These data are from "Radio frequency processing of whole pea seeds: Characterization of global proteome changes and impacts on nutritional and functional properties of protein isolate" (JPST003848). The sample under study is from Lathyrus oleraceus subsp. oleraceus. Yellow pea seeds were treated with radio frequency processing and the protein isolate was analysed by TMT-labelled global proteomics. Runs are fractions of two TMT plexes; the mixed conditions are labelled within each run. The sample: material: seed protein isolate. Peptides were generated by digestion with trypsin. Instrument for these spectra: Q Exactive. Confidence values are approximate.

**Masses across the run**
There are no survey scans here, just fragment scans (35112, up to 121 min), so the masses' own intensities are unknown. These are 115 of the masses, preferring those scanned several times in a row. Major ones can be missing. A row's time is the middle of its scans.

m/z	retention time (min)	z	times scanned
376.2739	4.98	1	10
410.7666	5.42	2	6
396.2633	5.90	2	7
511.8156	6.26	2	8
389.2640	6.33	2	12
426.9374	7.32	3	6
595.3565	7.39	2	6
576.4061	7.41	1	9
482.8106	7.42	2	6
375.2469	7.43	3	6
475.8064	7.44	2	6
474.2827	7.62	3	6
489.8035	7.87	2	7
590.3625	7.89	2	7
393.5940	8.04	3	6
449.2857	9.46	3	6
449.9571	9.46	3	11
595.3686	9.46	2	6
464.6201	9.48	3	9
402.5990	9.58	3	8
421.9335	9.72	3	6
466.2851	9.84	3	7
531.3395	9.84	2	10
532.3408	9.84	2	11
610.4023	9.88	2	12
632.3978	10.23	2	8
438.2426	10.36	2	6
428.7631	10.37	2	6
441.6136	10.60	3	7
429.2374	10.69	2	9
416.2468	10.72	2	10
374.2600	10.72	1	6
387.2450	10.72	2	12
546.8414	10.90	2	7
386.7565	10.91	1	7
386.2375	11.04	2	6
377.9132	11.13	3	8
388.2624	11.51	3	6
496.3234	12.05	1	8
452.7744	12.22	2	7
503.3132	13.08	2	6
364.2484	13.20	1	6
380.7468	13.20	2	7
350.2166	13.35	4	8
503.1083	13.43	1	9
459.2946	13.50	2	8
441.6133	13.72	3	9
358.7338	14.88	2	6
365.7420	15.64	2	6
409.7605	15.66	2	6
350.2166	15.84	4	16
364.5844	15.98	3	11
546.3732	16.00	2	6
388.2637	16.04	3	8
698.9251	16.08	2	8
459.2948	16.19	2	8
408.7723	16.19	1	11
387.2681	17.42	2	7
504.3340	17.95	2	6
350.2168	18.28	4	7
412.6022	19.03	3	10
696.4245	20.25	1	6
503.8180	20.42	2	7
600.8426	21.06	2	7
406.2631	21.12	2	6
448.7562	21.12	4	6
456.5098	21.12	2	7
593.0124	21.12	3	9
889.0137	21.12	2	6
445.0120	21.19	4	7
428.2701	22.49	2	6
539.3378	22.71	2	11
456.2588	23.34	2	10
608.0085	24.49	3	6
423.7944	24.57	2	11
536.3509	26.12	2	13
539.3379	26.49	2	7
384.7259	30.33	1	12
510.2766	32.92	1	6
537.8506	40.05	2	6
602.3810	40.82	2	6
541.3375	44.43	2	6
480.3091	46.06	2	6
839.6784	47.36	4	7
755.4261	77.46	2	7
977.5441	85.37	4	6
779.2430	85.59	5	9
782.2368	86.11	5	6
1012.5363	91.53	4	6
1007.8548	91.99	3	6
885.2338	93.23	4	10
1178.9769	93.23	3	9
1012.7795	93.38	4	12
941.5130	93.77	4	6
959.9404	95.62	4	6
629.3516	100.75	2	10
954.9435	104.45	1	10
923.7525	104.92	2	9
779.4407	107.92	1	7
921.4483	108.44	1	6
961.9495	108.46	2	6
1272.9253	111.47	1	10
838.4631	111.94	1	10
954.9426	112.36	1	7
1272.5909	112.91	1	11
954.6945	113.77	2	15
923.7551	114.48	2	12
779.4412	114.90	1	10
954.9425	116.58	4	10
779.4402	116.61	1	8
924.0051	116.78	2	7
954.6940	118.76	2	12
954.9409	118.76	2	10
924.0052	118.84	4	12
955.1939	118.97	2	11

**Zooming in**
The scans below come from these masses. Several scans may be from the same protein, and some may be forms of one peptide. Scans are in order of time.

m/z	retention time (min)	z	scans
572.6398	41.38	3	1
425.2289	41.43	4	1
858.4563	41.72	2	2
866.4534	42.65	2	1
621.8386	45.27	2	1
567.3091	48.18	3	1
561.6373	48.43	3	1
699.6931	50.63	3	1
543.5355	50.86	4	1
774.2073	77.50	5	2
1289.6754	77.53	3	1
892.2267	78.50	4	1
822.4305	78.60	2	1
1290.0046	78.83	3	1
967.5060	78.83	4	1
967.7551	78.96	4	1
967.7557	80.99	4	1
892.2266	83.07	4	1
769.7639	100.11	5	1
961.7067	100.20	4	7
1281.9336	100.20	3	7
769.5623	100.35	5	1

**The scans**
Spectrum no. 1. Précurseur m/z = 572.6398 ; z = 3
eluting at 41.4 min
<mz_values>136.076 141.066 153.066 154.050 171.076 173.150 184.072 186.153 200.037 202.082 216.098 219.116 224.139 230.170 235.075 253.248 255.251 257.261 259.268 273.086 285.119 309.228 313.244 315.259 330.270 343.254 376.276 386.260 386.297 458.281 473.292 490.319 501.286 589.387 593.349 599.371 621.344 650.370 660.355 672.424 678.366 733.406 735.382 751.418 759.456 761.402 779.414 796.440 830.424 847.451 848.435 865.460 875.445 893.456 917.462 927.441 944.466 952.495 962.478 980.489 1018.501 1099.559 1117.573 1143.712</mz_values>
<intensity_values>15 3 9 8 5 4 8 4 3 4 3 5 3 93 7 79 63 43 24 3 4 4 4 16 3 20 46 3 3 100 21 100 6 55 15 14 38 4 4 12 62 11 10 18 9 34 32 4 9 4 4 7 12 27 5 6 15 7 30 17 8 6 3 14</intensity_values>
Likeliest peptide: [TMT6plex]-IDYGTNSM[Oxidation]VNK[TMT6plex] [0.99]
Protein: a variant or close relative of Albumin-2 (P08688)
Ion assignments: 490.319 -> y2 | 458.281 -> b2 | 230.170 -> tag ion | 678.366 -> b4 | 589.387 -> y3 | 376.276 -> y1 | 621.344 -> b3 | 761.402 -> b5-H2O | 779.414 -> b5 | 962.478 -> b7-H2O | 893.456 -> b6 | 473.292 -> y2-NH3 | 343.254 -> b1 | 751.418 -> a5 | 980.489 -> b7 | 315.259 -> a1 | 136.076 -> immonium Y | 593.349 -> a3 | 875.445 -> b6-H2O | 672.424 -> y4-CH4SO | 759.456 -> y5-CH4SO | 184.072 -> internal NS-H2O | 235.075 -> internal SM[Oxidation] | 865.460 -> a6 | 952.495 -> a7 | 660.355 -> b4-H2O | 650.370 -> a4 | 202.082 -> internal NS | 216.098 -> internal TN

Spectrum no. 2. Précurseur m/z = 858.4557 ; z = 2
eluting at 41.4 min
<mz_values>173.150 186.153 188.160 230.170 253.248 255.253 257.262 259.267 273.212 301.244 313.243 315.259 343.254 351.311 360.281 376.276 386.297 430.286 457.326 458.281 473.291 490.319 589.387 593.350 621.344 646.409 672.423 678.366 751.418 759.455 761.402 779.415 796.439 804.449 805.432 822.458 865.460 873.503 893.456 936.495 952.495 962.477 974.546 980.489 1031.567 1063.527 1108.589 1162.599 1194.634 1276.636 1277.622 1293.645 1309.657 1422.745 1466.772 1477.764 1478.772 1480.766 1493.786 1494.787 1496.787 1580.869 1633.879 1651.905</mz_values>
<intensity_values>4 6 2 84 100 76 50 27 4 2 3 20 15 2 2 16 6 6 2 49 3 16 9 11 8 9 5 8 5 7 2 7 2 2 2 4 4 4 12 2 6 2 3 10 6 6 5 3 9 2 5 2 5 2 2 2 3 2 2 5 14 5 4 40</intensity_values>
Same neutral mass as scan 1, in a different charge state and at about the same time. Recurring here: that scan's b3, b4, b5, b6, b7, y1, y2 and y3.
Likeliest peptide: [TMT6plex]-IDYGTNSM[Oxidation]VNK[TMT6plex] [0.99]
Protein: a variant or close relative of Albumin-2 (P08688)
Ion assignments: 230.170 -> tag ion | 458.281 -> b2 | 315.259 -> a1 | 376.276 -> y1 | 490.319 -> y2 | 343.254 -> b1 | 893.456 -> b6 | 593.350 -> a3 | 980.489 -> b7 | 589.387 -> y3 | 1194.634 -> y9-CH4SO | 621.344 -> b3 | 678.366 -> b4 | 759.455 -> y5-CH4SO | 779.415 -> b5 | 1031.567 -> y8-CH4SO | 430.286 -> a2 | 952.495 -> a7 | 1063.527 -> b8-CH4SO | 672.423 -> y4-CH4SO | 1309.657 -> y10-CH4SO | 751.418 -> a5 | 873.503 -> y6-CH4SO | 865.460 -> a6 | 1162.599 -> b9-CH4SO | 473.291 -> y2-NH3 | 974.546 -> y7-CH4SO | 1276.636 -> b10-CH4SO | 761.402 -> b5-H2O | 962.477 -> b7-H2O

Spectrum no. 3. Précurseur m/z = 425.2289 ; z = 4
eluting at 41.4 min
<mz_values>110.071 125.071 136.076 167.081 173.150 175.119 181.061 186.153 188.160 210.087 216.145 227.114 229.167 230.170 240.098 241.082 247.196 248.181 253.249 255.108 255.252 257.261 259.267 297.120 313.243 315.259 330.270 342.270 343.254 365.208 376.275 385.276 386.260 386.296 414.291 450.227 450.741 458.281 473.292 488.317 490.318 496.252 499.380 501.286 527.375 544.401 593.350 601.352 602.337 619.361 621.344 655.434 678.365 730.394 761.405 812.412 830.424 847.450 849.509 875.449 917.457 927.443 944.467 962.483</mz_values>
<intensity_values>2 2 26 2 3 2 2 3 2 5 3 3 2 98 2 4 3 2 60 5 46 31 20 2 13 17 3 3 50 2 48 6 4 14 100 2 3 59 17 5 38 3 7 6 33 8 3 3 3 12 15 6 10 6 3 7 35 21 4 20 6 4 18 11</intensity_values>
Against scan 2, this peptide measures about 18.01 Da lighter. Shared peaks include that scan's b1, b2, b3, b4, y1 and y2. Shifted by that mass: that scan's b5 to 761.405, b6 to 875.449, b7 to 962.483.
Likeliest peptide: [TMT6plex]-IDYGT[Dehydrated]NSM[Oxidation]VNK[TMT6plex] [0.70]; alternatively [TMT6plex]-IDYGTNS[Dehydrated]M[Oxidation]VNK[TMT6plex] [0.20]
These differ only in where the modification sits.
Protein: a variant or close relative of Albumin-2 (P08688)
Ion assignments, assuming the first: 230.170 -> tag ion | 458.281 -> b2 | 343.254 -> b1 | 376.275 -> y1 | 490.318 -> y2 | 136.076 -> immonium Y | 847.450 -> a6 | 875.449 -> b6 | 944.467 -> b7-H2O | 315.259 -> a1 | 473.292 -> y2-NH3 | 621.344 -> b3 | 962.483 -> b7 | 678.365 -> b4 | 255.108 -> internal GT[Dehydrated]N | 593.350 -> a3 | 761.405 -> b5

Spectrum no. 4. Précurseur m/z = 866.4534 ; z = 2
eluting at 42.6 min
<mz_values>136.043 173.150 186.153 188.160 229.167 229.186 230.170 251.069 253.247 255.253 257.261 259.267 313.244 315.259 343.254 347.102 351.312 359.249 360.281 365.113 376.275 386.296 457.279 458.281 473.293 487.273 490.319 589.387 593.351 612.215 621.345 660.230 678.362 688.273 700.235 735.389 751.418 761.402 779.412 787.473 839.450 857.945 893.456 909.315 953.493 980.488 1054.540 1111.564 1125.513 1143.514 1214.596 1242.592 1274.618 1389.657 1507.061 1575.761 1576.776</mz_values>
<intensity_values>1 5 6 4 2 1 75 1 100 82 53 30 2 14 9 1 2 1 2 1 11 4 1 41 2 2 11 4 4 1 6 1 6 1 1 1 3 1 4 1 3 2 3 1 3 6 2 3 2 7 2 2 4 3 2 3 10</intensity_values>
Against scan 1, this peptide measures about 15.99 Da heavier. Recurring here: scan 1's b3, b4, b5, b6, b7, y1, y2 and y3.
Likeliest peptide: [TMT6plex]-IDYGTNSM[Dioxidation]VNK[TMT6plex] [0.90]
Protein: a variant or close relative of Albumin-2 (P08688)
Ion assignments: 230.170 -> tag ion | 458.281 -> b2 | 315.259 -> a1 | 490.319 -> y2 | 376.275 -> y1 | 343.254 -> b1 | 1143.514 -> b8 | 678.362 -> b4 | 980.488 -> b7 | 621.345 -> b3 | 593.351 -> a3 | 1274.618 -> y9 | 779.412 -> b5 | 589.387 -> y3 | 1111.564 -> y8 | 839.450 -> y5 | 1389.657 -> y10 | 953.493 -> y6 | 751.418 -> a5 | 893.456 -> b6 | 1214.596 -> a9 | 1242.592 -> b9 | 1125.513 -> b8-H2O | 857.945 -> p-NH3(2+) | 1054.540 -> y7 | 473.293 -> y2-NH3 | 735.389 -> y4-NH3 | 761.402 -> b5-H2O | 365.113 -> internal NSM[Dioxidation] | 359.249 -> y1-NH3 | 347.102 -> internal NSM[Dioxidation]-H2O

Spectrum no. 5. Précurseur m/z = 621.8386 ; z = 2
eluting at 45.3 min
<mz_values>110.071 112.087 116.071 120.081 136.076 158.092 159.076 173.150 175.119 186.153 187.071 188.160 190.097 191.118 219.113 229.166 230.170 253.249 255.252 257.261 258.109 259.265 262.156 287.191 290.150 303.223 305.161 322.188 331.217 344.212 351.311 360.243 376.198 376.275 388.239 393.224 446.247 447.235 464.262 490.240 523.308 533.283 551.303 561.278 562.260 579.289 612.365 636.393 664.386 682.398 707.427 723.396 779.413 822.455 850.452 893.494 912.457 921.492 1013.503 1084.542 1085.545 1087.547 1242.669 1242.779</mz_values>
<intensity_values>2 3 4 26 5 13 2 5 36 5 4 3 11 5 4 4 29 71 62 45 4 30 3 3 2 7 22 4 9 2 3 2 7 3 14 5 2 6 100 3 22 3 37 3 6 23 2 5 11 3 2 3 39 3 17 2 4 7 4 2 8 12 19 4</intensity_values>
Likeliest peptide: [TMT6plex]-TGYIN[Deamidated]AAFR [0.99]
Protein: Albumin-2 (P08688)
Ion assignments: 464.262 -> y4 | 779.413 -> b5 | 551.303 -> b3 | 175.119 -> y1 | 230.170 -> tag ion | 120.081 -> immonium F | 579.289 -> y5 | 523.308 -> a3 | 305.161 -> y2-NH3 | 1242.669 -> p | 850.452 -> b6 | 388.239 -> b2 | 158.092 -> y1-NH3 | 664.386 -> b4 | 331.217 -> b1 | 376.198 -> y3-NH3 | 303.223 -> a1 | 921.492 -> b7 | 562.260 -> y5-NH3 | 447.235 -> y4-NH3 | 191.118 -> internal AF-CO | 636.393 -> a4 | 136.076 -> immonium Y | 393.224 -> y3 | 258.109 -> internal N[Deamidated]AA | 219.113 -> internal AF | 912.457 -> y8 | 187.071 -> internal N[Deamidated]A | 322.188 -> y2 | 112.087 -> immonium R-NH3 | 822.455 -> a6 | 893.494 -> a7 | 159.076 -> internal N[Deamidated]A-CO | 290.150 -> y5(2+) | 360.243 -> a2

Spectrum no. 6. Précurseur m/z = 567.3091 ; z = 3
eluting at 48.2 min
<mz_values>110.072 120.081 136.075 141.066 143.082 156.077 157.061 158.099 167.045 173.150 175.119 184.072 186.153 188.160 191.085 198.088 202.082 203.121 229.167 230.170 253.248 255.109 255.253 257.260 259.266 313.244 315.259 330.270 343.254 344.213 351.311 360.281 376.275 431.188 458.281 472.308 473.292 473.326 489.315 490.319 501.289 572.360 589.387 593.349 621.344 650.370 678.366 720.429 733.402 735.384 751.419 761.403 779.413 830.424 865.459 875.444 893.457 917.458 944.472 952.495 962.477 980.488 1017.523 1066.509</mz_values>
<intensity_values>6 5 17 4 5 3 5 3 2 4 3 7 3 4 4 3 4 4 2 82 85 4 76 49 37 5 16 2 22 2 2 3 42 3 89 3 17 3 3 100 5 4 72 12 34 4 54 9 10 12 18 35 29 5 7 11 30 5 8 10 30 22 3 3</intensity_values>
Compared with scan 2, this peptide measures about 15.99 Da lighter. Recurring here: scan 2's b3, b4, b5, b6, b7, y1, y2 and y3.
Likeliest peptide: [TMT6plex]-IDYGTNSMVNK[TMT6plex] [0.99]
Protein: a variant or close relative of Albumin-2 (P08688)
Ion assignments: 490.319 -> y2 | 458.281 -> b2 | 230.170 -> tag ion | 589.387 -> y3 | 678.366 -> b4 | 376.275 -> y1 | 761.403 -> b5-H2O | 621.344 -> b3 | 893.457 -> b6 | 962.477 -> b7-H2O | 779.413 -> b5 | 980.488 -> b7 | 343.254 -> b1 | 751.419 -> a5 | 136.075 -> immonium Y | 473.292 -> y2-NH3 | 315.259 -> a1 | 593.349 -> a3 | 875.444 -> b6-H2O | 952.495 -> a7 | 720.429 -> y4 | 184.072 -> internal NS-H2O | 865.459 -> a6 | 202.082 -> internal NS | 572.360 -> y3-NH3 | 650.370 -> a4 | 472.308 -> y2-H2O

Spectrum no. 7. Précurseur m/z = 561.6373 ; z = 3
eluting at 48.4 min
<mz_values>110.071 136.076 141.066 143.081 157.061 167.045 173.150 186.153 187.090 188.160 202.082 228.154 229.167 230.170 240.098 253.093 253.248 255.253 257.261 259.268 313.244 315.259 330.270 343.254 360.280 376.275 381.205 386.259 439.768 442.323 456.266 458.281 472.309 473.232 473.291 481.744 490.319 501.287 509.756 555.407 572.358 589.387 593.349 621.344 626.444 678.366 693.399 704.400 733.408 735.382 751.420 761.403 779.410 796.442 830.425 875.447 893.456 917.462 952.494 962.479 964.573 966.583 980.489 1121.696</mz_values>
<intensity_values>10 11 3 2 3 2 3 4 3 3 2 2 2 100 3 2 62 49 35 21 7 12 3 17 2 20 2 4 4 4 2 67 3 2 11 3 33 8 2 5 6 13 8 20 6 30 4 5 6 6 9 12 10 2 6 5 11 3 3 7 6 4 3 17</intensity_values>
Likeliest peptide: not identified

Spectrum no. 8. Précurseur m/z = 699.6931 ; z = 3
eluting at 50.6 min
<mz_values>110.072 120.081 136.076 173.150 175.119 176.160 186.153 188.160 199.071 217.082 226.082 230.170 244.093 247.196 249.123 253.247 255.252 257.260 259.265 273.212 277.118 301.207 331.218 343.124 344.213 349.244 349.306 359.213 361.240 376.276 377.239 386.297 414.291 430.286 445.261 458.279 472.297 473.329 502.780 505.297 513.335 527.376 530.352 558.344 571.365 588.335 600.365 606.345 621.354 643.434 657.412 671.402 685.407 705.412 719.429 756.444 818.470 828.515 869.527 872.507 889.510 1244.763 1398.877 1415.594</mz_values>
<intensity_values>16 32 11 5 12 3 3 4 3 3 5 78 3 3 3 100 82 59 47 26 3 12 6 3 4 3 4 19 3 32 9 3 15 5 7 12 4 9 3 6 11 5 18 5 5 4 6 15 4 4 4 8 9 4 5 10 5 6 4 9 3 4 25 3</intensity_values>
Likeliest peptide: [TMT6plex]-TIFENGMDAAFASHK[TMT6plex] [0.75]; alternatively anything else [0.25]
Protein: a variant or close relative of Albumin-2 (P08688), if the peptide is right
Ion assignments: 230.170 -> tag ion | 120.081 -> immonium F | 376.276 -> y1 | 110.072 -> immonium H | 513.335 -> y2 | 671.402 -> y4 | 445.261 -> y6(2+) | 600.365 -> y3 | 331.218 -> b1 | 818.470 -> y5 | 889.510 -> y6

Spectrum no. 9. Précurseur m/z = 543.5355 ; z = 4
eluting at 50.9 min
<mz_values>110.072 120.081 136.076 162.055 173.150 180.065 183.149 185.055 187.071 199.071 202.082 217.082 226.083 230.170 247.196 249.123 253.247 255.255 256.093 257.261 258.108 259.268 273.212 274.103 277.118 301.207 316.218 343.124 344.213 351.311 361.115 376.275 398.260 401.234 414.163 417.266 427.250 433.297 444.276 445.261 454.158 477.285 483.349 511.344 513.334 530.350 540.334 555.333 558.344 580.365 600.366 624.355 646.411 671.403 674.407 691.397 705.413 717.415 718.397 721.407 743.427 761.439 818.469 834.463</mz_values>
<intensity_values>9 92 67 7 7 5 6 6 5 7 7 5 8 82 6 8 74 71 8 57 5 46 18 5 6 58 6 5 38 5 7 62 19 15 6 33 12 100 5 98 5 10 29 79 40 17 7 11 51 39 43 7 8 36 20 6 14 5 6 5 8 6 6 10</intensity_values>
Likeliest peptide: [TMT6plex]-GTIFENGM[Oxidation]DAAFASHK[TMT6plex] via the M+1 peak [0.55]; alternatively [TMT6plex]-GTIFEN[Deamidated]GM[Oxidation]DAAFASHK[TMT6plex] [0.15]; alternatively anything else [0.30]
The extra dalton could be deamidation or an isotope peak.
Protein: a variant or close relative of Albumin-2 (P08688), if the peptide is right
Ion assignments, assuming the first: 445.261 -> y6(2+) | 120.081 -> immonium F | 230.170 -> tag ion | 376.275 -> y1 | 600.366 -> y3 | 513.334 -> y2 | 671.403 -> y4 | 110.072 -> immonium H | 818.469 -> y5 | 258.108 -> internal DAA

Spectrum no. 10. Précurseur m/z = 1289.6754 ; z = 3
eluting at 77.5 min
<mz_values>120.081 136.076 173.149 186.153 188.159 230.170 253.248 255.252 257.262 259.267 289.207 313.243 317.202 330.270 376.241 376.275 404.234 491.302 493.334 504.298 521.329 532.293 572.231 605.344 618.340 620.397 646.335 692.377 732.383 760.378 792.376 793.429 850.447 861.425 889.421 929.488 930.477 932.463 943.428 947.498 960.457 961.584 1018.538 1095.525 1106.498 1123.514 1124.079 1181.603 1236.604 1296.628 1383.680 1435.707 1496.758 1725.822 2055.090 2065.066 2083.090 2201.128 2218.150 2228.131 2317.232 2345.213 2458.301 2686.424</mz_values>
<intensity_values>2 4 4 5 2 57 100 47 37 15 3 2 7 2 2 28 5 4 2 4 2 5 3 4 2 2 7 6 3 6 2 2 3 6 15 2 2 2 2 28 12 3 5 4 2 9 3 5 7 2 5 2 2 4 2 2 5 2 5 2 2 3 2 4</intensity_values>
Likeliest peptide: [TMT6plex]-SSQNNEAYLFINDK[TMT6plex]YVLLDYAPGTSNDK[TMT6plex] [0.99]
Protein: Albumin-2 (P08688)
Ion assignments: 230.170 -> tag ion | 376.275 -> y1 | 947.498 -> y7 | 889.421 -> b6 | 960.457 -> b7 | 1123.514 -> b8 | 646.335 -> b4 | 1236.604 -> b9 | 317.202 -> b1 | 861.425 -> a6 | 760.378 -> b5 | 692.377 -> y4 | 532.293 -> b3 | 2083.090 -> b14 | 1018.538 -> y8 | 1181.603 -> y9 | 1383.680 -> b10 | 404.234 -> b2 | 1095.525 -> a8 | 136.076 -> immonium Y | 2686.424 -> b19 | 1725.822 -> b13 | 491.302 -> y2 | 504.298 -> a3 | 605.344 -> y3 | 850.447 -> y6 | 572.231 -> internal PGTSND | 289.207 -> a1 | 2345.213 -> b16 | 732.383 -> a5 | 943.428 -> b7-NH3 | 376.241 -> a2 | 2458.301 -> b17 | 120.081 -> immonium F | 620.397 -> internal K[TMT6plex]YV | 1296.628 -> y10 | 2317.232 -> a16 | 932.463 -> a7 | 930.477 -> y7-NH3 | 929.488 -> y7-H2O | 2055.090 -> a14 | 1496.758 -> b11 | 618.340 -> a4 | 793.429 -> y5 | 1106.498 -> b8-NH3 | 2228.131 -> b15-H2O | 2065.066 -> b14-H2O

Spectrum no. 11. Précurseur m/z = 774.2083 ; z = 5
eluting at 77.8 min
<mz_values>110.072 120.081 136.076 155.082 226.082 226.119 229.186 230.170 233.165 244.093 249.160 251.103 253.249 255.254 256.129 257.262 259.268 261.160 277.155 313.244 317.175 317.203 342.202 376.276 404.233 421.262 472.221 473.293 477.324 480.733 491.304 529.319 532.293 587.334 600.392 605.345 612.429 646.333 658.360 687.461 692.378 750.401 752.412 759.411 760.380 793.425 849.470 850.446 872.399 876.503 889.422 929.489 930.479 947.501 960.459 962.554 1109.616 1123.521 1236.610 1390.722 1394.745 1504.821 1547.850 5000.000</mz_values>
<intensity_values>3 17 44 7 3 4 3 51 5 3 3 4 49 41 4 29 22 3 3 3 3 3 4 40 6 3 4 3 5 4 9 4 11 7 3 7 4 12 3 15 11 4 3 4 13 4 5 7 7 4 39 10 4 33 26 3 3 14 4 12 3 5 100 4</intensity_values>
Same neutral mass as scan 10, at another charge and at about the same time. Shared peaks include scan 10's b9, y1, y2, y3, y4, y5, y6 and y7.
Likeliest peptide: [TMT6plex]-SSQNNEAYLFINDK[TMT6plex]YVLLDYAPGTSNDK[TMT6plex] [0.99]
Protein: Albumin-2 (P08688)
Ion assignments: 230.170 -> tag ion | 136.076 -> immonium Y | 376.276 -> y1 | 889.422 -> b6 | 947.501 -> y7 | 960.459 -> b7 | 120.081 -> immonium F | 1123.521 -> b8 | 760.380 -> b5 | 646.333 -> b4 | 532.293 -> b3 | 692.378 -> y4 | 929.489 -> y7-H2O | 491.304 -> y2 | 872.399 -> b6-NH3 | 587.334 -> y3-H2O | 155.082 -> internal PG | 850.446 -> y6 | 605.345 -> y3 | 404.233 -> b2 | 233.165 -> internal LF-CO | 750.401 -> internal NDK[TMT6plex]Y | 226.119 -> internal APG | 930.479 -> y7-NH3 | 256.129 -> internal PGT | 793.425 -> y5 | 1236.610 -> b9 | 342.202 -> internal LLD | 226.082 -> internal NE-H2O | 473.293 -> y2-H2O | 277.155 -> internal YL | 317.203 -> b1 | 249.160 -> internal YL-CO | 244.093 -> internal NE | 261.160 -> internal LF

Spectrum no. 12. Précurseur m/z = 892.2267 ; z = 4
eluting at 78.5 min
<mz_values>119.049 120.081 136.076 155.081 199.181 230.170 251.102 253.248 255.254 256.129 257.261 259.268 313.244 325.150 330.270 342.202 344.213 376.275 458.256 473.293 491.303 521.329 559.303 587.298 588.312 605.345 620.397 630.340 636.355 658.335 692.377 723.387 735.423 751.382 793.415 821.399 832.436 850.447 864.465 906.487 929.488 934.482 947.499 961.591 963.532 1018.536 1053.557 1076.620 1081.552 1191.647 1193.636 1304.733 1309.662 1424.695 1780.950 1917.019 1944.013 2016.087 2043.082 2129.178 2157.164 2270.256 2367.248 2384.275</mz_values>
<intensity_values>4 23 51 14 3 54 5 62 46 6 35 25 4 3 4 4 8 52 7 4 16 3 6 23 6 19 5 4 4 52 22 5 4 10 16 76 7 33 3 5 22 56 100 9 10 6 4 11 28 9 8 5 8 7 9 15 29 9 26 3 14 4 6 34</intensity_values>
Compared with scan 10, this peptide measures about 301.13 Da lighter. Shared peaks include scan 10's y1, y2, y3, y4, y6, y7 and y8. Shifted by that mass: that scan's b13 to 1424.695 (b10 here), b17 to 2157.164 (b14 here).
Likeliest peptide: [TMT6plex]-NNEAYLFIN[Deamidated]DK[TMT6plex]YVLLDYAPGTSNDK[TMT6plex] [0.55]; alternatively [TMT6plex]-NNEAYLFINDK[TMT6plex]YVLLDYAPGTSNDK[TMT6plex] via the M+1 peak [0.30]
The extra dalton could be deamidation or an isotope peak.
Protein: Albumin-2 (P08688)
Ion assignments, assuming the first: 947.499 -> y7 | 821.399 -> b5 | 934.482 -> b6 | 230.170 -> tag ion | 658.335 -> b4 | 376.275 -> y1 | 136.076 -> immonium Y | 850.447 -> y6 | 1081.552 -> b7 | 120.081 -> immonium F | 587.298 -> b3 | 929.488 -> y7-H2O | 692.377 -> y4 | 605.345 -> y3 | 491.303 -> y2 | 2157.164 -> b14 | 155.081 -> internal PG | 751.382 -> internal N[Deamidated]DK[TMT6plex]Y | 1309.662 -> b9 | 344.213 -> b1 | 832.436 -> y6-H2O | 1424.695 -> b10 | 458.256 -> b2 | 559.303 -> a3 | 2367.248 -> b16-H2O | 1018.536 -> y8 | 256.129 -> internal PGT | 906.487 -> a6 | 620.397 -> internal K[TMT6plex]YV | 630.340 -> a4 | 1053.557 -> a7 | 735.423 -> internal DK[TMT6plex]YV | 636.355 -> internal DK[TMT6plex]Y | 473.293 -> y2-H2O | 342.202 -> internal LLD | 2270.256 -> b15 | 521.329 -> internal K[TMT6plex]Y | 2129.178 -> a14

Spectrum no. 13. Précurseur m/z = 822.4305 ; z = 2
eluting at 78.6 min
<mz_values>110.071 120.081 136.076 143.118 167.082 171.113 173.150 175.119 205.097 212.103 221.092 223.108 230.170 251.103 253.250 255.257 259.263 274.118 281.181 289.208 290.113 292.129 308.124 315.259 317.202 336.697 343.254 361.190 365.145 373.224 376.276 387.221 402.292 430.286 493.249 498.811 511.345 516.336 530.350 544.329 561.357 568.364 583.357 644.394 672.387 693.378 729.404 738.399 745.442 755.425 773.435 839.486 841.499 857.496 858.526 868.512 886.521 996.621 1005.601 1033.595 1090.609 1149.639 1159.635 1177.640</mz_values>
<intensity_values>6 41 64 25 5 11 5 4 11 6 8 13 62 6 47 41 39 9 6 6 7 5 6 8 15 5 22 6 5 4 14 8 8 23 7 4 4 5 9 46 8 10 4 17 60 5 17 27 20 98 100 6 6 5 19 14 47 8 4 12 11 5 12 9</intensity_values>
Likeliest peptide: [TMT6plex]-SLNQTIFGSYGID [0.99]
Protein: a variant or close relative of Albumin-2 (P08688)
Ion assignments: 773.435 -> b5 | 755.425 -> b5-H2O | 136.076 -> immonium Y | 230.170 -> tag ion | 672.387 -> b4 | 886.521 -> b6 | 544.329 -> b3 | 120.081 -> immonium F | 143.118 -> internal GI-CO | 430.286 -> b2 | 745.442 -> a5 | 858.526 -> a6 | 644.394 -> a4 | 317.202 -> b1 | 868.512 -> b6-H2O | 223.108 -> internal SY-CO | 1033.595 -> b7 | 1159.635 -> b9-H2O | 1090.609 -> b8 | 205.097 -> internal FG | 171.113 -> internal GI | 274.118 -> internal FGS-H2O | 1177.640 -> b9 | 221.092 -> internal YG | 402.292 -> a2 | 290.113 -> internal GSY-H2O | 308.124 -> internal GSY | 289.208 -> a1 | 251.103 -> internal SY | 292.129 -> internal FGS | 365.145 -> internal GSYG | 516.336 -> a3 | 1149.639 -> a9

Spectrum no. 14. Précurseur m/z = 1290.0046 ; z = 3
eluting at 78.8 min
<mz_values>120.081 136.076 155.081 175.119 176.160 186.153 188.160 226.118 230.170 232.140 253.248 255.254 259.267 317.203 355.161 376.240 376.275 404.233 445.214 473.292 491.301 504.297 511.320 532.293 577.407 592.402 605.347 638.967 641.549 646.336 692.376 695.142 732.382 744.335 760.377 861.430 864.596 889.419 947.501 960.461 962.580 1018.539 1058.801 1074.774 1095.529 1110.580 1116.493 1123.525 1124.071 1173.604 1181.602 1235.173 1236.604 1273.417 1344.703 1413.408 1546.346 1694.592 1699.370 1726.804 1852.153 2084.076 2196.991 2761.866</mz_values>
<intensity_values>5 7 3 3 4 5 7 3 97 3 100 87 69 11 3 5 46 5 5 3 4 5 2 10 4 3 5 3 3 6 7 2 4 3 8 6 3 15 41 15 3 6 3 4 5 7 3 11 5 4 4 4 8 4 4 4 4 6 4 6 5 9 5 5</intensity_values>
Compared with scan 11, the neutral mass is about 0.99 Da heavier. Recurring here: that scan's b7, b8, b9, y1, y2, y3, y4 and y7.
Likeliest peptide: [TMT6plex]-SSQNNEAYLFIN[Deamidated]DK[TMT6plex]YVLLDYAPGTSNDK[TMT6plex] [0.95]
Protein: Albumin-2 (P08688)
Ion assignments: 230.170 -> tag ion | 376.275 -> y1 | 947.501 -> y7 | 889.419 -> b6 | 960.461 -> b7 | 317.203 -> b1 | 1123.525 -> b8 | 532.293 -> b3 | 2084.076 -> b14 | 760.377 -> b5 | 1236.604 -> b9 | 136.076 -> immonium Y | 692.376 -> y4 | 1726.804 -> b13 | 646.336 -> b4 | 861.430 -> a6 | 1018.539 -> y8 | 504.297 -> a3 | 1095.529 -> a8 | 1124.071 -> b15(2+) | 376.240 -> a2 | 605.347 -> y3 | 404.233 -> b2 | 120.081 -> immonium F | 1173.604 -> b16(2+) | 732.382 -> a5 | 1181.602 -> y9 | 491.301 -> y2 | 473.292 -> y2-H2O | 226.118 -> internal APG

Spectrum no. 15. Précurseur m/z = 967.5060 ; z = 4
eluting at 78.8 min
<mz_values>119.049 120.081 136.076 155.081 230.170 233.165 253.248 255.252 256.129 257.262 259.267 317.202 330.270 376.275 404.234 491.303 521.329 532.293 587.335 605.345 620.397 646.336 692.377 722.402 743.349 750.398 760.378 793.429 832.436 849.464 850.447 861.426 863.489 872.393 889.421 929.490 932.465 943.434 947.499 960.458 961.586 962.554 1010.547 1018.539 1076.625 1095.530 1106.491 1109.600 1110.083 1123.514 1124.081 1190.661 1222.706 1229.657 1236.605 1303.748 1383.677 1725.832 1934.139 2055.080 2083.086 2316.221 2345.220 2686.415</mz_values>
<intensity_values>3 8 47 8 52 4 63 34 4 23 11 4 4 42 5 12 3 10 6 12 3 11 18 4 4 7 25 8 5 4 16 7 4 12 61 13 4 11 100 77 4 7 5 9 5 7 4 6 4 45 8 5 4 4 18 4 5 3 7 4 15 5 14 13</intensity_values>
Same neutral mass as scan 10, at another charge. Shared peaks include that scan's y1, y2, y3, y4, y5, y6, y7 and y8.
Likeliest peptide: [TMT6plex]-SSQNNEAYLFINDK[TMT6plex]YVLLDYAPGTSNDK[TMT6plex] [0.99]
Protein: Albumin-2 (P08688)
Ion assignments: 947.499 -> y7 | 960.458 -> b7 | 889.421 -> b6 | 230.170 -> tag ion | 136.076 -> immonium Y | 1123.514 -> b8 | 376.275 -> y1 | 760.378 -> b5 | 1236.605 -> b9 | 692.377 -> y4 | 850.447 -> y6 | 2083.086 -> b14 | 2345.220 -> b16 | 2686.415 -> b19 | 929.490 -> y7-H2O | 872.393 -> b6-NH3 | 491.303 -> y2 | 605.345 -> y3 | 646.336 -> b4 | 943.434 -> b7-NH3 | 532.293 -> b3 | 1018.539 -> y8 | 155.081 -> internal PG | 793.429 -> y5 | 120.081 -> immonium F | 750.398 -> internal NDK[TMT6plex]Y | 1095.530 -> a8 | 861.426 -> a6 | 587.335 -> y3-H2O | 1383.677 -> b10 | 404.234 -> b2 | 832.436 -> y6-H2O | 256.129 -> internal PGT | 743.349 -> b5-NH3 | 317.202 -> b1 | 1106.491 -> b8-NH3 | 2055.080 -> a14 | 932.465 -> a7 | 1229.657 -> b17(2+) | 1725.832 -> b13 | 521.329 -> internal K[TMT6plex]Y | 620.397 -> internal K[TMT6plex]YV

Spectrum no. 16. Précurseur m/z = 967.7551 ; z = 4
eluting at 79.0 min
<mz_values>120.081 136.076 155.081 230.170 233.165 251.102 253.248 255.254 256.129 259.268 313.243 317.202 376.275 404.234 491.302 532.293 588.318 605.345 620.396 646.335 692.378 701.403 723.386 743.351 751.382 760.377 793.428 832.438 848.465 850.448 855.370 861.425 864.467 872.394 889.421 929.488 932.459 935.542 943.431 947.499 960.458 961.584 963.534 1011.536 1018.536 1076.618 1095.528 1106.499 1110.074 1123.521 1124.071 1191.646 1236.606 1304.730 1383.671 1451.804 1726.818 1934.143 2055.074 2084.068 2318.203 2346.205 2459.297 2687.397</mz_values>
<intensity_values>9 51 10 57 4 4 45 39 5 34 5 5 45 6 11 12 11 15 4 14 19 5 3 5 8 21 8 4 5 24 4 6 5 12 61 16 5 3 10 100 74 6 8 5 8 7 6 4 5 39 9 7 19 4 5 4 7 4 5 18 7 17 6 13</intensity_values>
The same neutral mass as scan 14, in a different charge state and at about the same time. Recurring here: that scan's b14, b15(2+), y1, y2, y3, y4, y7 and y8.
Likeliest peptide: [TMT6plex]-SSQNNEAYLFIN[Deamidated]DK[TMT6plex]YVLLDYAPGTSNDK[TMT6plex] [0.95]
Protein: Albumin-2 (P08688)
Ion assignments: 947.499 -> y7 | 960.458 -> b7 | 889.421 -> b6 | 230.170 -> tag ion | 136.076 -> immonium Y | 376.275 -> y1 | 1123.521 -> b8 | 850.448 -> y6 | 760.377 -> b5 | 692.378 -> y4 | 1236.606 -> b9 | 2084.068 -> b14 | 2346.205 -> b16 | 929.488 -> y7-H2O | 605.345 -> y3 | 646.335 -> b4 | 2687.397 -> b19 | 532.293 -> b3 | 872.394 -> b6-NH3 | 588.318 -> y3-NH3 | 491.302 -> y2 | 155.081 -> internal PG | 943.431 -> b7-NH3 | 1124.071 -> b15(2+) | 120.081 -> immonium F | 1018.536 -> y8 | 751.382 -> internal N[Deamidated]DK[TMT6plex]Y | 793.428 -> y5 | 2318.203 -> a16 | 1726.818 -> b13 | 861.425 -> a6 | 1095.528 -> a8 | 2459.297 -> b17 | 404.234 -> b2 | 317.202 -> b1 | 743.351 -> b5-NH3 | 701.403 -> internal IN[Deamidated]DK[TMT6plex] | 256.129 -> internal PGT | 932.459 -> a7 | 1383.671 -> b10 | 1106.499 -> b8-NH3 | 832.438 -> y6-H2O | 620.396 -> internal K[TMT6plex]YV

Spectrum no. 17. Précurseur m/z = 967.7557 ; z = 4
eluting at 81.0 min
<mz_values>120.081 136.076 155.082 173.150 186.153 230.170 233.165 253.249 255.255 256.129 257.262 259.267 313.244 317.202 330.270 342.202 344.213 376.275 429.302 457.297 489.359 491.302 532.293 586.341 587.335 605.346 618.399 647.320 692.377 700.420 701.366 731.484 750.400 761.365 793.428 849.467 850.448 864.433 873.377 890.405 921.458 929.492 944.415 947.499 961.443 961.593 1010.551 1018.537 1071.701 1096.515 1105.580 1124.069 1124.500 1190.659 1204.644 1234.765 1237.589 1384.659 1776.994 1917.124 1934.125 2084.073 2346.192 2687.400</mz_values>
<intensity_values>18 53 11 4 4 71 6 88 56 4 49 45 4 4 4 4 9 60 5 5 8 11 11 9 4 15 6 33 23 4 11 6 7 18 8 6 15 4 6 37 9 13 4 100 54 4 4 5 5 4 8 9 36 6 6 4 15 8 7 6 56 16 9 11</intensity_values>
The same neutral mass as scan 14, in a different charge state, but 2 min later. A modification may sit on another residue here, which would move the fragments between the two sites. The peaks in common include that scan's b14, b15(2+), y1, y2, y3, y4, y7 and y8.
Likeliest peptide: [TMT6plex]-SSQN[Deamidated]NEAYLFINDK[TMT6plex]YVLLDYAPGTSNDK[TMT6plex] [0.98]
Protein: Albumin-2 (P08688)
Ion assignments: 947.499 -> y7 | 230.170 -> tag ion | 376.275 -> y1 | 961.443 -> b7 | 136.076 -> immonium Y | 890.405 -> b6 | 1124.500 -> b8 | 647.320 -> b4 | 692.377 -> y4 | 761.365 -> b5 | 120.081 -> immonium F | 2084.073 -> b14 | 850.448 -> y6 | 605.346 -> y3 | 1237.589 -> b9 | 929.492 -> y7-H2O | 532.293 -> b3 | 491.302 -> y2 | 2687.400 -> b19 | 155.082 -> internal PG | 1124.069 -> b15(2+) | 2346.192 -> b16 | 793.428 -> y5 | 1384.659 -> b10 | 750.400 -> internal NDK[TMT6plex]Y | 873.377 -> b6-NH3 | 1018.537 -> y8 | 317.202 -> b1 | 256.129 -> internal PGT | 342.202 -> internal LLD | 700.420 -> internal INDK[TMT6plex] | 944.415 -> b7-NH3 | 1096.515 -> a8 | 587.335 -> y3-H2O

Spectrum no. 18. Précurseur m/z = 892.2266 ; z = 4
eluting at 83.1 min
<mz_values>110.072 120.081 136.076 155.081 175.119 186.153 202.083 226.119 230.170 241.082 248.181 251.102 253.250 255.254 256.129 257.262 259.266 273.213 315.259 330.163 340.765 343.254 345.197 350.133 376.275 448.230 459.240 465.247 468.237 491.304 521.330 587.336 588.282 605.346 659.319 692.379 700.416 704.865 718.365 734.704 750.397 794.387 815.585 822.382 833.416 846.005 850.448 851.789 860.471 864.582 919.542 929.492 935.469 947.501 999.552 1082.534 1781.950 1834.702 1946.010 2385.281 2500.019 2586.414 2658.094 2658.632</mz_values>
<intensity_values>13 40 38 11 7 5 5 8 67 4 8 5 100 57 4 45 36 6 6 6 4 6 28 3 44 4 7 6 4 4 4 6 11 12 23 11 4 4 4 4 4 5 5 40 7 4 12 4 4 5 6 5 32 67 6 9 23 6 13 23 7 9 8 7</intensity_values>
Against scan 16, the neutral mass is about 302.11 Da lighter. Recurring here: that scan's y1, y2, y3, y4, y6 and y7. Shifted by that mass: scan 16's b14 to 1781.950 (b11 here), b19 to 2385.281 (b16 here).
Likeliest peptide: [TMT6plex]-N[Deamidated]NEAYLFINDK[TMT6plex]YVLLDYAPGTSNDK[TMT6plex] [0.98]
Protein: Albumin-2 (P08688)
Ion assignments: 947.501 -> y7 | 230.170 -> tag ion | 376.275 -> y1 | 822.382 -> b5 | 120.081 -> immonium F | 136.076 -> immonium Y | 935.469 -> b6 | 345.197 -> b1 | 1781.950 -> b11 | 659.319 -> b4 | 2385.281 -> b16 | 850.448 -> y6 | 605.346 -> y3 | 692.379 -> y4 | 155.081 -> internal PG | 588.282 -> b3 | 1082.534 -> b7 | 226.119 -> internal APG | 833.416 -> y6-NH3 | 459.240 -> b2 | 587.336 -> y3-H2O | 465.247 -> y7-H2O(2+) | 794.387 -> a5 | 929.492 -> y7-H2O | 202.083 -> internal SN | 491.304 -> y2 | 750.397 -> internal NDK[TMT6plex]Y | 700.416 -> internal INDK[TMT6plex] | 256.129 -> internal PGT | 521.330 -> internal K[TMT6plex]Y | 350.133 -> internal DYA

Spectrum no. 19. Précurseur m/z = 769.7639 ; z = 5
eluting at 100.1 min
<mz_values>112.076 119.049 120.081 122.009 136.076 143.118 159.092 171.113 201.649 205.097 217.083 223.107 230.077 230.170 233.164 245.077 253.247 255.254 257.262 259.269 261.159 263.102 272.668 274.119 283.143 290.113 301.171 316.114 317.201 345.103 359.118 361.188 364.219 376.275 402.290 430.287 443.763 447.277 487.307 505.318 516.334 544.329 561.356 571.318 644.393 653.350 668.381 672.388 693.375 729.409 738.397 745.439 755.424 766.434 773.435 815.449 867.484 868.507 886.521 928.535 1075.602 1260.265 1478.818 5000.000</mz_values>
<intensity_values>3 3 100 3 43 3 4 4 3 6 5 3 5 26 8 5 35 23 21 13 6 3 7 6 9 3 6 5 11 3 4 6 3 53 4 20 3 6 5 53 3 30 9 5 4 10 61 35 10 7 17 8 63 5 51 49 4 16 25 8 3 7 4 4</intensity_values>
Likeliest peptide: [+229.1629]-SLNQTIFGSYGIDC[+45.9877]SFDTDNDEAFIFYEK[+229.1629] via the M+1 peak [0.85]; alternatively anything else [0.15]
Protein: a variant or close relative of Albumin-2 (P08688)
Ion assignments: 120.081 -> immonium F | 755.424 -> b5-H2O | 668.381 -> y3 | 505.318 -> y2 | 376.275 -> y1 | 773.435 -> b5 | 815.449 -> y4 | 136.076 -> immonium Y | 672.388 -> b4 | 544.329 -> b3 | 230.170 -> tag ion | 886.521 -> b6 | 430.287 -> b2 | 868.507 -> b6-H2O | 317.201 -> b1 | 233.164 -> internal IF-CO | 745.439 -> a5 | 928.535 -> y5 | 261.159 -> internal IF | 205.097 -> internal FG | 316.114 -> internal DEA | 230.077 -> internal DN | 245.077 -> internal DE | 487.307 -> y2-H2O | 217.083 -> internal DT | 644.393 -> a4 | 171.113 -> internal GI | 359.118 -> internal NDE | 402.290 -> a2 | 263.102 -> internal FD | 516.334 -> a3 | 345.103 -> internal DND | 143.118 -> internal GI-CO | 1075.602 -> y6

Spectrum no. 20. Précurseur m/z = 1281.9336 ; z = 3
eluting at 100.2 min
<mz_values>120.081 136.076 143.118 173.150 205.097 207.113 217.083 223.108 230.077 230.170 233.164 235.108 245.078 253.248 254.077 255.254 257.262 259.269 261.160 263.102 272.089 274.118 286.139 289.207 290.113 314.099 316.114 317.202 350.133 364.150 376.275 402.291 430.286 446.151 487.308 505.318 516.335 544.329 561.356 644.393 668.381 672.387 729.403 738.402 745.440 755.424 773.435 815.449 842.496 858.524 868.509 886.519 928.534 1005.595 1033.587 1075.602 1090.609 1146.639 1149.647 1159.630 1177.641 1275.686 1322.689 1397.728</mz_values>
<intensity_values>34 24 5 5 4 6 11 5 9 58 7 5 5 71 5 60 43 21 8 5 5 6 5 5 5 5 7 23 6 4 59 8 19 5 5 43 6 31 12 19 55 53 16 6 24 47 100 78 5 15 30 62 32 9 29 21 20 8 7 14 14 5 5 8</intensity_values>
Relative to scan 13, the neutral mass is about 2199.93 Da heavier. Recurring here: that scan's b2, b3, b4, b5, b6, b7, b8 and b9.
Likeliest peptide: [+229.1629]-SLNQTIFGSYGIDC[+45.9877]SFDTDNDEAFIFYEK[+229.1629] [0.90]
Protein: a variant or close relative of Albumin-2 (P08688)
Ion assignments: 773.435 -> b5 | 815.449 -> y4 | 886.519 -> b6 | 376.275 -> y1 | 230.170 -> tag ion | 668.381 -> y3 | 672.387 -> b4 | 755.424 -> b5-H2O | 505.318 -> y2 | 120.081 -> immonium F | 928.534 -> y5 | 544.329 -> b3 | 868.509 -> b6-H2O | 1033.587 -> b7 | 136.076 -> immonium Y | 745.440 -> a5 | 317.202 -> b1 | 1075.602 -> y6 | 1090.609 -> b8 | 644.393 -> a4 | 430.286 -> b2 | 858.524 -> a6 | 1177.641 -> b9 | 1159.630 -> b9-H2O | 217.083 -> internal DT | 1005.595 -> a7 | 230.077 -> internal DN | 1397.728 -> b11 | 402.291 -> a2 | 261.160 -> internal IF | 1146.639 -> y7 | 233.164 -> internal IF-CO | 1149.647 -> a9 | 316.114 -> internal DEA | 207.113 -> internal SF-CO | 516.335 -> a3 | 350.133 -> internal SFD | 286.139 -> internal GID | 289.207 -> a1 | 1322.689 -> b10-H2O | 487.308 -> y2-H2O | 235.108 -> internal SF | 263.102 -> internal FD | 446.151 -> internal DTDN | 1275.686 -> y8 | 245.078 -> internal DE | 205.097 -> internal FG | 364.150 -> internal FDT

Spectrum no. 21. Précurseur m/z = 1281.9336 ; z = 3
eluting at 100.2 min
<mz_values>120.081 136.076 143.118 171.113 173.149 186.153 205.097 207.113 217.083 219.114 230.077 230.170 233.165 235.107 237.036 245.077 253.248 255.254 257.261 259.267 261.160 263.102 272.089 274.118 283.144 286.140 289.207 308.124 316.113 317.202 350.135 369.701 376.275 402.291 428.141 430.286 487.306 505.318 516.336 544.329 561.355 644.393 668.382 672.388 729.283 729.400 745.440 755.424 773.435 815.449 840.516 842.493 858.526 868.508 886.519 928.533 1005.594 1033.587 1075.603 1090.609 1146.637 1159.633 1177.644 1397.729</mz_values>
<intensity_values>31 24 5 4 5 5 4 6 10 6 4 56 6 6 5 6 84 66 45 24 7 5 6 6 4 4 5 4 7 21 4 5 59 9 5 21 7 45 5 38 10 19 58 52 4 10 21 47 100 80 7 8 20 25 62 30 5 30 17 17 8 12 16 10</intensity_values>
Same precursor as scan 20 and at about the same time. Shared peaks include scan 20's b11, y1, y2, y3, y4, y5, y6 and y7.
Likeliest peptide: [+229.1629]-SLNQTIFGSYGIDC[+45.9877]SFDTDNDEAFIFYEK[+229.1629] [0.90]
Protein: a variant or close relative of Albumin-2 (P08688)
Ion assignments: 773.435 -> b5 | 815.449 -> y4 | 886.519 -> b6 | 376.275 -> y1 | 668.382 -> y3 | 230.170 -> tag ion | 672.388 -> b4 | 755.424 -> b5-H2O | 505.318 -> y2 | 544.329 -> b3 | 120.081 -> immonium F | 1033.587 -> b7 | 928.533 -> y5 | 868.508 -> b6-H2O | 136.076 -> immonium Y | 317.202 -> b1 | 430.286 -> b2 | 745.440 -> a5 | 858.526 -> a6 | 644.393 -> a4 | 1090.609 -> b8 | 1075.603 -> y6 | 1177.644 -> b9 | 1159.633 -> b9-H2O | 217.083 -> internal DT | 1397.729 -> b11 | 402.291 -> a2 | 1146.637 -> y7 | 487.306 -> y2-H2O | 261.160 -> internal IF | 316.113 -> internal DEA | 233.165 -> internal IF-CO | 235.107 -> internal SF | 245.077 -> internal DE | 219.114 -> internal AF | 207.113 -> internal SF-CO | 516.336 -> a3 | 289.207 -> a1 | 237.036 -> internal C[+45.9877]S | 143.118 -> internal GI-CO | 1005.594 -> a7 | 263.102 -> internal FD | 230.077 -> internal DN | 286.140 -> internal GID | 350.135 -> internal SFD | 308.124 -> internal GSY | 171.113 -> internal GI | 205.097 -> internal FG

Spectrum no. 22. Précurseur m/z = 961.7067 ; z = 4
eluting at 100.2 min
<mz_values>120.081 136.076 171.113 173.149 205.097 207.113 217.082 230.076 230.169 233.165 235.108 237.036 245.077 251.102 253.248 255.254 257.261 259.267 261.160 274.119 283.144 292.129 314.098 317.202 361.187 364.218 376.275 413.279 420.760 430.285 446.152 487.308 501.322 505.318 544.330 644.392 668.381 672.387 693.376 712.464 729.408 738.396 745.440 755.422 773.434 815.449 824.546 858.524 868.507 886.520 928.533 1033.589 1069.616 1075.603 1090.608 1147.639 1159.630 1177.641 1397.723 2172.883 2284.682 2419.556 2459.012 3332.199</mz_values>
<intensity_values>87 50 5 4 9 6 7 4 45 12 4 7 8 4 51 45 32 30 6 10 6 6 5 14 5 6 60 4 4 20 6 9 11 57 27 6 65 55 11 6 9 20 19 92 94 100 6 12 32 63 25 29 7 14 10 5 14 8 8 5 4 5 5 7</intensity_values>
The same neutral mass as scan 20, in a different charge state and at about the same time. The peaks in common include that scan's b9, b11, y1, y2, y3, y4, y5 and y6.
Likeliest peptide: [+229.1629]-SLNQTIFGSYGIDC[+45.9877]SFDTDNDEAFIFYEK[+229.1629] [0.90]
Protein: a variant or close relative of Albumin-2 (P08688)
Ion assignments: 815.449 -> y4 | 773.434 -> b5 | 755.422 -> b5-H2O | 120.081 -> immonium F | 668.381 -> y3 | 886.520 -> b6 | 376.275 -> y1 | 505.318 -> y2 | 672.387 -> b4 | 136.076 -> immonium Y | 230.169 -> tag ion | 868.507 -> b6-H2O | 1033.589 -> b7 | 544.330 -> b3 | 928.533 -> y5 | 430.285 -> b2 | 745.440 -> a5 | 1075.603 -> y6 | 317.202 -> b1 | 1159.630 -> b9-H2O | 858.524 -> a6 | 233.165 -> internal IF-CO | 1090.608 -> b8 | 274.119 -> internal FGS-H2O | 205.097 -> internal FG | 487.308 -> y2-H2O | 245.077 -> internal DE | 1177.641 -> b9 | 1397.723 -> b11 | 217.082 -> internal DT | 237.036 -> internal C[+45.9877]S | 207.113 -> internal SF-CO | 261.160 -> internal IF | 446.152 -> internal DTDN | 644.392 -> a4 | 292.129 -> internal FGS | 171.113 -> internal GI | 251.102 -> internal SY | 230.076 -> internal DN | 235.108 -> internal SF

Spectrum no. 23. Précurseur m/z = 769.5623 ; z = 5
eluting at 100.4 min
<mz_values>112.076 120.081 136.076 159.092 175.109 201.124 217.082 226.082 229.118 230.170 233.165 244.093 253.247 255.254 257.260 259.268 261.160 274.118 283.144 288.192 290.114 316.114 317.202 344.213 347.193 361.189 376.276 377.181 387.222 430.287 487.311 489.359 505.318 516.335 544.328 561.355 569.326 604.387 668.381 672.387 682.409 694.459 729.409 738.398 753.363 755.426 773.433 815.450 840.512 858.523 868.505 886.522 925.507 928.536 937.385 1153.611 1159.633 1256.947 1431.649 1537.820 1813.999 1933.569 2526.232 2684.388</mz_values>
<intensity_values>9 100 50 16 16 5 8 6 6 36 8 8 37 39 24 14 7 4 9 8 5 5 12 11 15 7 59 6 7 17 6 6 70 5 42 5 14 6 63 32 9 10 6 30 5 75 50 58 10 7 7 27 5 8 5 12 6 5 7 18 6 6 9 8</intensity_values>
The same neutral mass as scan 20, in a different charge state and at about the same time. The peaks in common include that scan's b4, b5, b6, y1, y2, y3, y4 and y5.
Likeliest peptide: [+229.1629]-SLNQTIFGSYGIDC[+45.9877]SFDTDNDEAFIFYEK[+229.1629] [0.90]
Protein: a variant or close relative of Albumin-2 (P08688)
Ion assignments: 120.081 -> immonium F | 755.426 -> b5-H2O | 505.318 -> y2 | 668.381 -> y3 | 376.276 -> y1 | 815.450 -> y4 | 773.433 -> b5 | 136.076 -> immonium Y | 544.328 -> b3 | 230.170 -> tag ion | 672.387 -> b4 | 886.522 -> b6 | 430.287 -> b2 | 317.202 -> b1 | 233.165 -> internal IF-CO | 217.082 -> internal DT | 928.536 -> y5 | 858.523 -> a6 | 261.160 -> internal IF | 868.505 -> b6-H2O | 229.118 -> internal ID | 487.311 -> y2-H2O | 1159.633 -> b9-H2O | 316.114 -> internal DEA | 516.335 -> a3 | 201.124 -> internal ID-CO

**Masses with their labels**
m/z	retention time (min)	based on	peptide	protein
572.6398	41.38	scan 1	[TMT6plex]-IDYGTNSM[Oxidation]VNK[TMT6plex]	a variant or close relative of Albumin-2 (P08688)
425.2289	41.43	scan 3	[TMT6plex]-IDYGT[Dehydrated]NSM[Oxidation]VNK[TMT6plex] (site uncertain)	a variant or close relative of Albumin-2 (P08688)
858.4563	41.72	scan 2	[TMT6plex]-IDYGTNSM[Oxidation]VNK[TMT6plex]	a variant or close relative of Albumin-2 (P08688)
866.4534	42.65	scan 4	[TMT6plex]-IDYGTNSM[Dioxidation]VNK[TMT6plex]	a variant or close relative of Albumin-2 (P08688)
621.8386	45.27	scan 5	[TMT6plex]-TGYIN[Deamidated]AAFR	Albumin-2 (P08688)
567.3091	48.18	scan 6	[TMT6plex]-IDYGTNSMVNK[TMT6plex]	a variant or close relative of Albumin-2 (P08688)
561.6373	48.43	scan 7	no label	-
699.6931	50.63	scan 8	[TMT6plex]-TIFENGMDAAFASHK[TMT6plex] (uncertain)	a variant or close relative of Albumin-2 (P08688), if the peptide is right
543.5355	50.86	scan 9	[TMT6plex]-GTIFENGM[Oxidation]DAAFASHK[TMT6plex] via the M+1 peak (uncertain)	a variant or close relative of Albumin-2 (P08688), if the peptide is right
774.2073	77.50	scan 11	[TMT6plex]-SSQNNEAYLFINDK[TMT6plex]YVLLDYAPGTSNDK[TMT6plex]	Albumin-2 (P08688)
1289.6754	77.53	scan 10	[TMT6plex]-SSQNNEAYLFINDK[TMT6plex]YVLLDYAPGTSNDK[TMT6plex]	Albumin-2 (P08688)
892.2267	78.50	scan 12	[TMT6plex]-NNEAYLFIN[Deamidated]DK[TMT6plex]YVLLDYAPGTSNDK[TMT6plex] (uncertain)	Albumin-2 (P08688)
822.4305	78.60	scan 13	[TMT6plex]-SLNQTIFGSYGID	a variant or close relative of Albumin-2 (P08688)
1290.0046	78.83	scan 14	[TMT6plex]-SSQNNEAYLFIN[Deamidated]DK[TMT6plex]YVLLDYAPGTSNDK[TMT6plex]	Albumin-2 (P08688)
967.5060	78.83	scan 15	[TMT6plex]-SSQNNEAYLFINDK[TMT6plex]YVLLDYAPGTSNDK[TMT6plex]	Albumin-2 (P08688)
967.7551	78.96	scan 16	[TMT6plex]-SSQNNEAYLFIN[Deamidated]DK[TMT6plex]YVLLDYAPGTSNDK[TMT6plex]	Albumin-2 (P08688)
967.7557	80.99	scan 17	[TMT6plex]-SSQN[Deamidated]NEAYLFINDK[TMT6plex]YVLLDYAPGTSNDK[TMT6plex]	Albumin-2 (P08688)
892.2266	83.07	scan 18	[TMT6plex]-N[Deamidated]NEAYLFINDK[TMT6plex]YVLLDYAPGTSNDK[TMT6plex]	Albumin-2 (P08688)
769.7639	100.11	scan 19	[+229.1629]-SLNQTIFGSYGIDC[+45.9877]SFDTDNDEAFIFYEK[+229.1629] via the M+1 peak	a variant or close relative of Albumin-2 (P08688)
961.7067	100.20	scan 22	[+229.1629]-SLNQTIFGSYGIDC[+45.9877]SFDTDNDEAFIFYEK[+229.1629]	a variant or close relative of Albumin-2 (P08688)
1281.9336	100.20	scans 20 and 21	[+229.1629]-SLNQTIFGSYGIDC[+45.9877]SFDTDNDEAFIFYEK[+229.1629]	a variant or close relative of Albumin-2 (P08688)
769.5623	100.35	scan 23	[+229.1629]-SLNQTIFGSYGIDC[+45.9877]SFDTDNDEAFIFYEK[+229.1629]	a variant or close relative of Albumin-2 (P08688)

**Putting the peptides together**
- Scans 1, 2, 3, 4, 5, 6, 10, 11, 12, 13, 14, 15, 16, 17, 18, 19, 20, 21, 22 and 23: 6 peptides of Albumin-2 (P08688) or of its close relatives. Scans 8 and 9 may belong here too.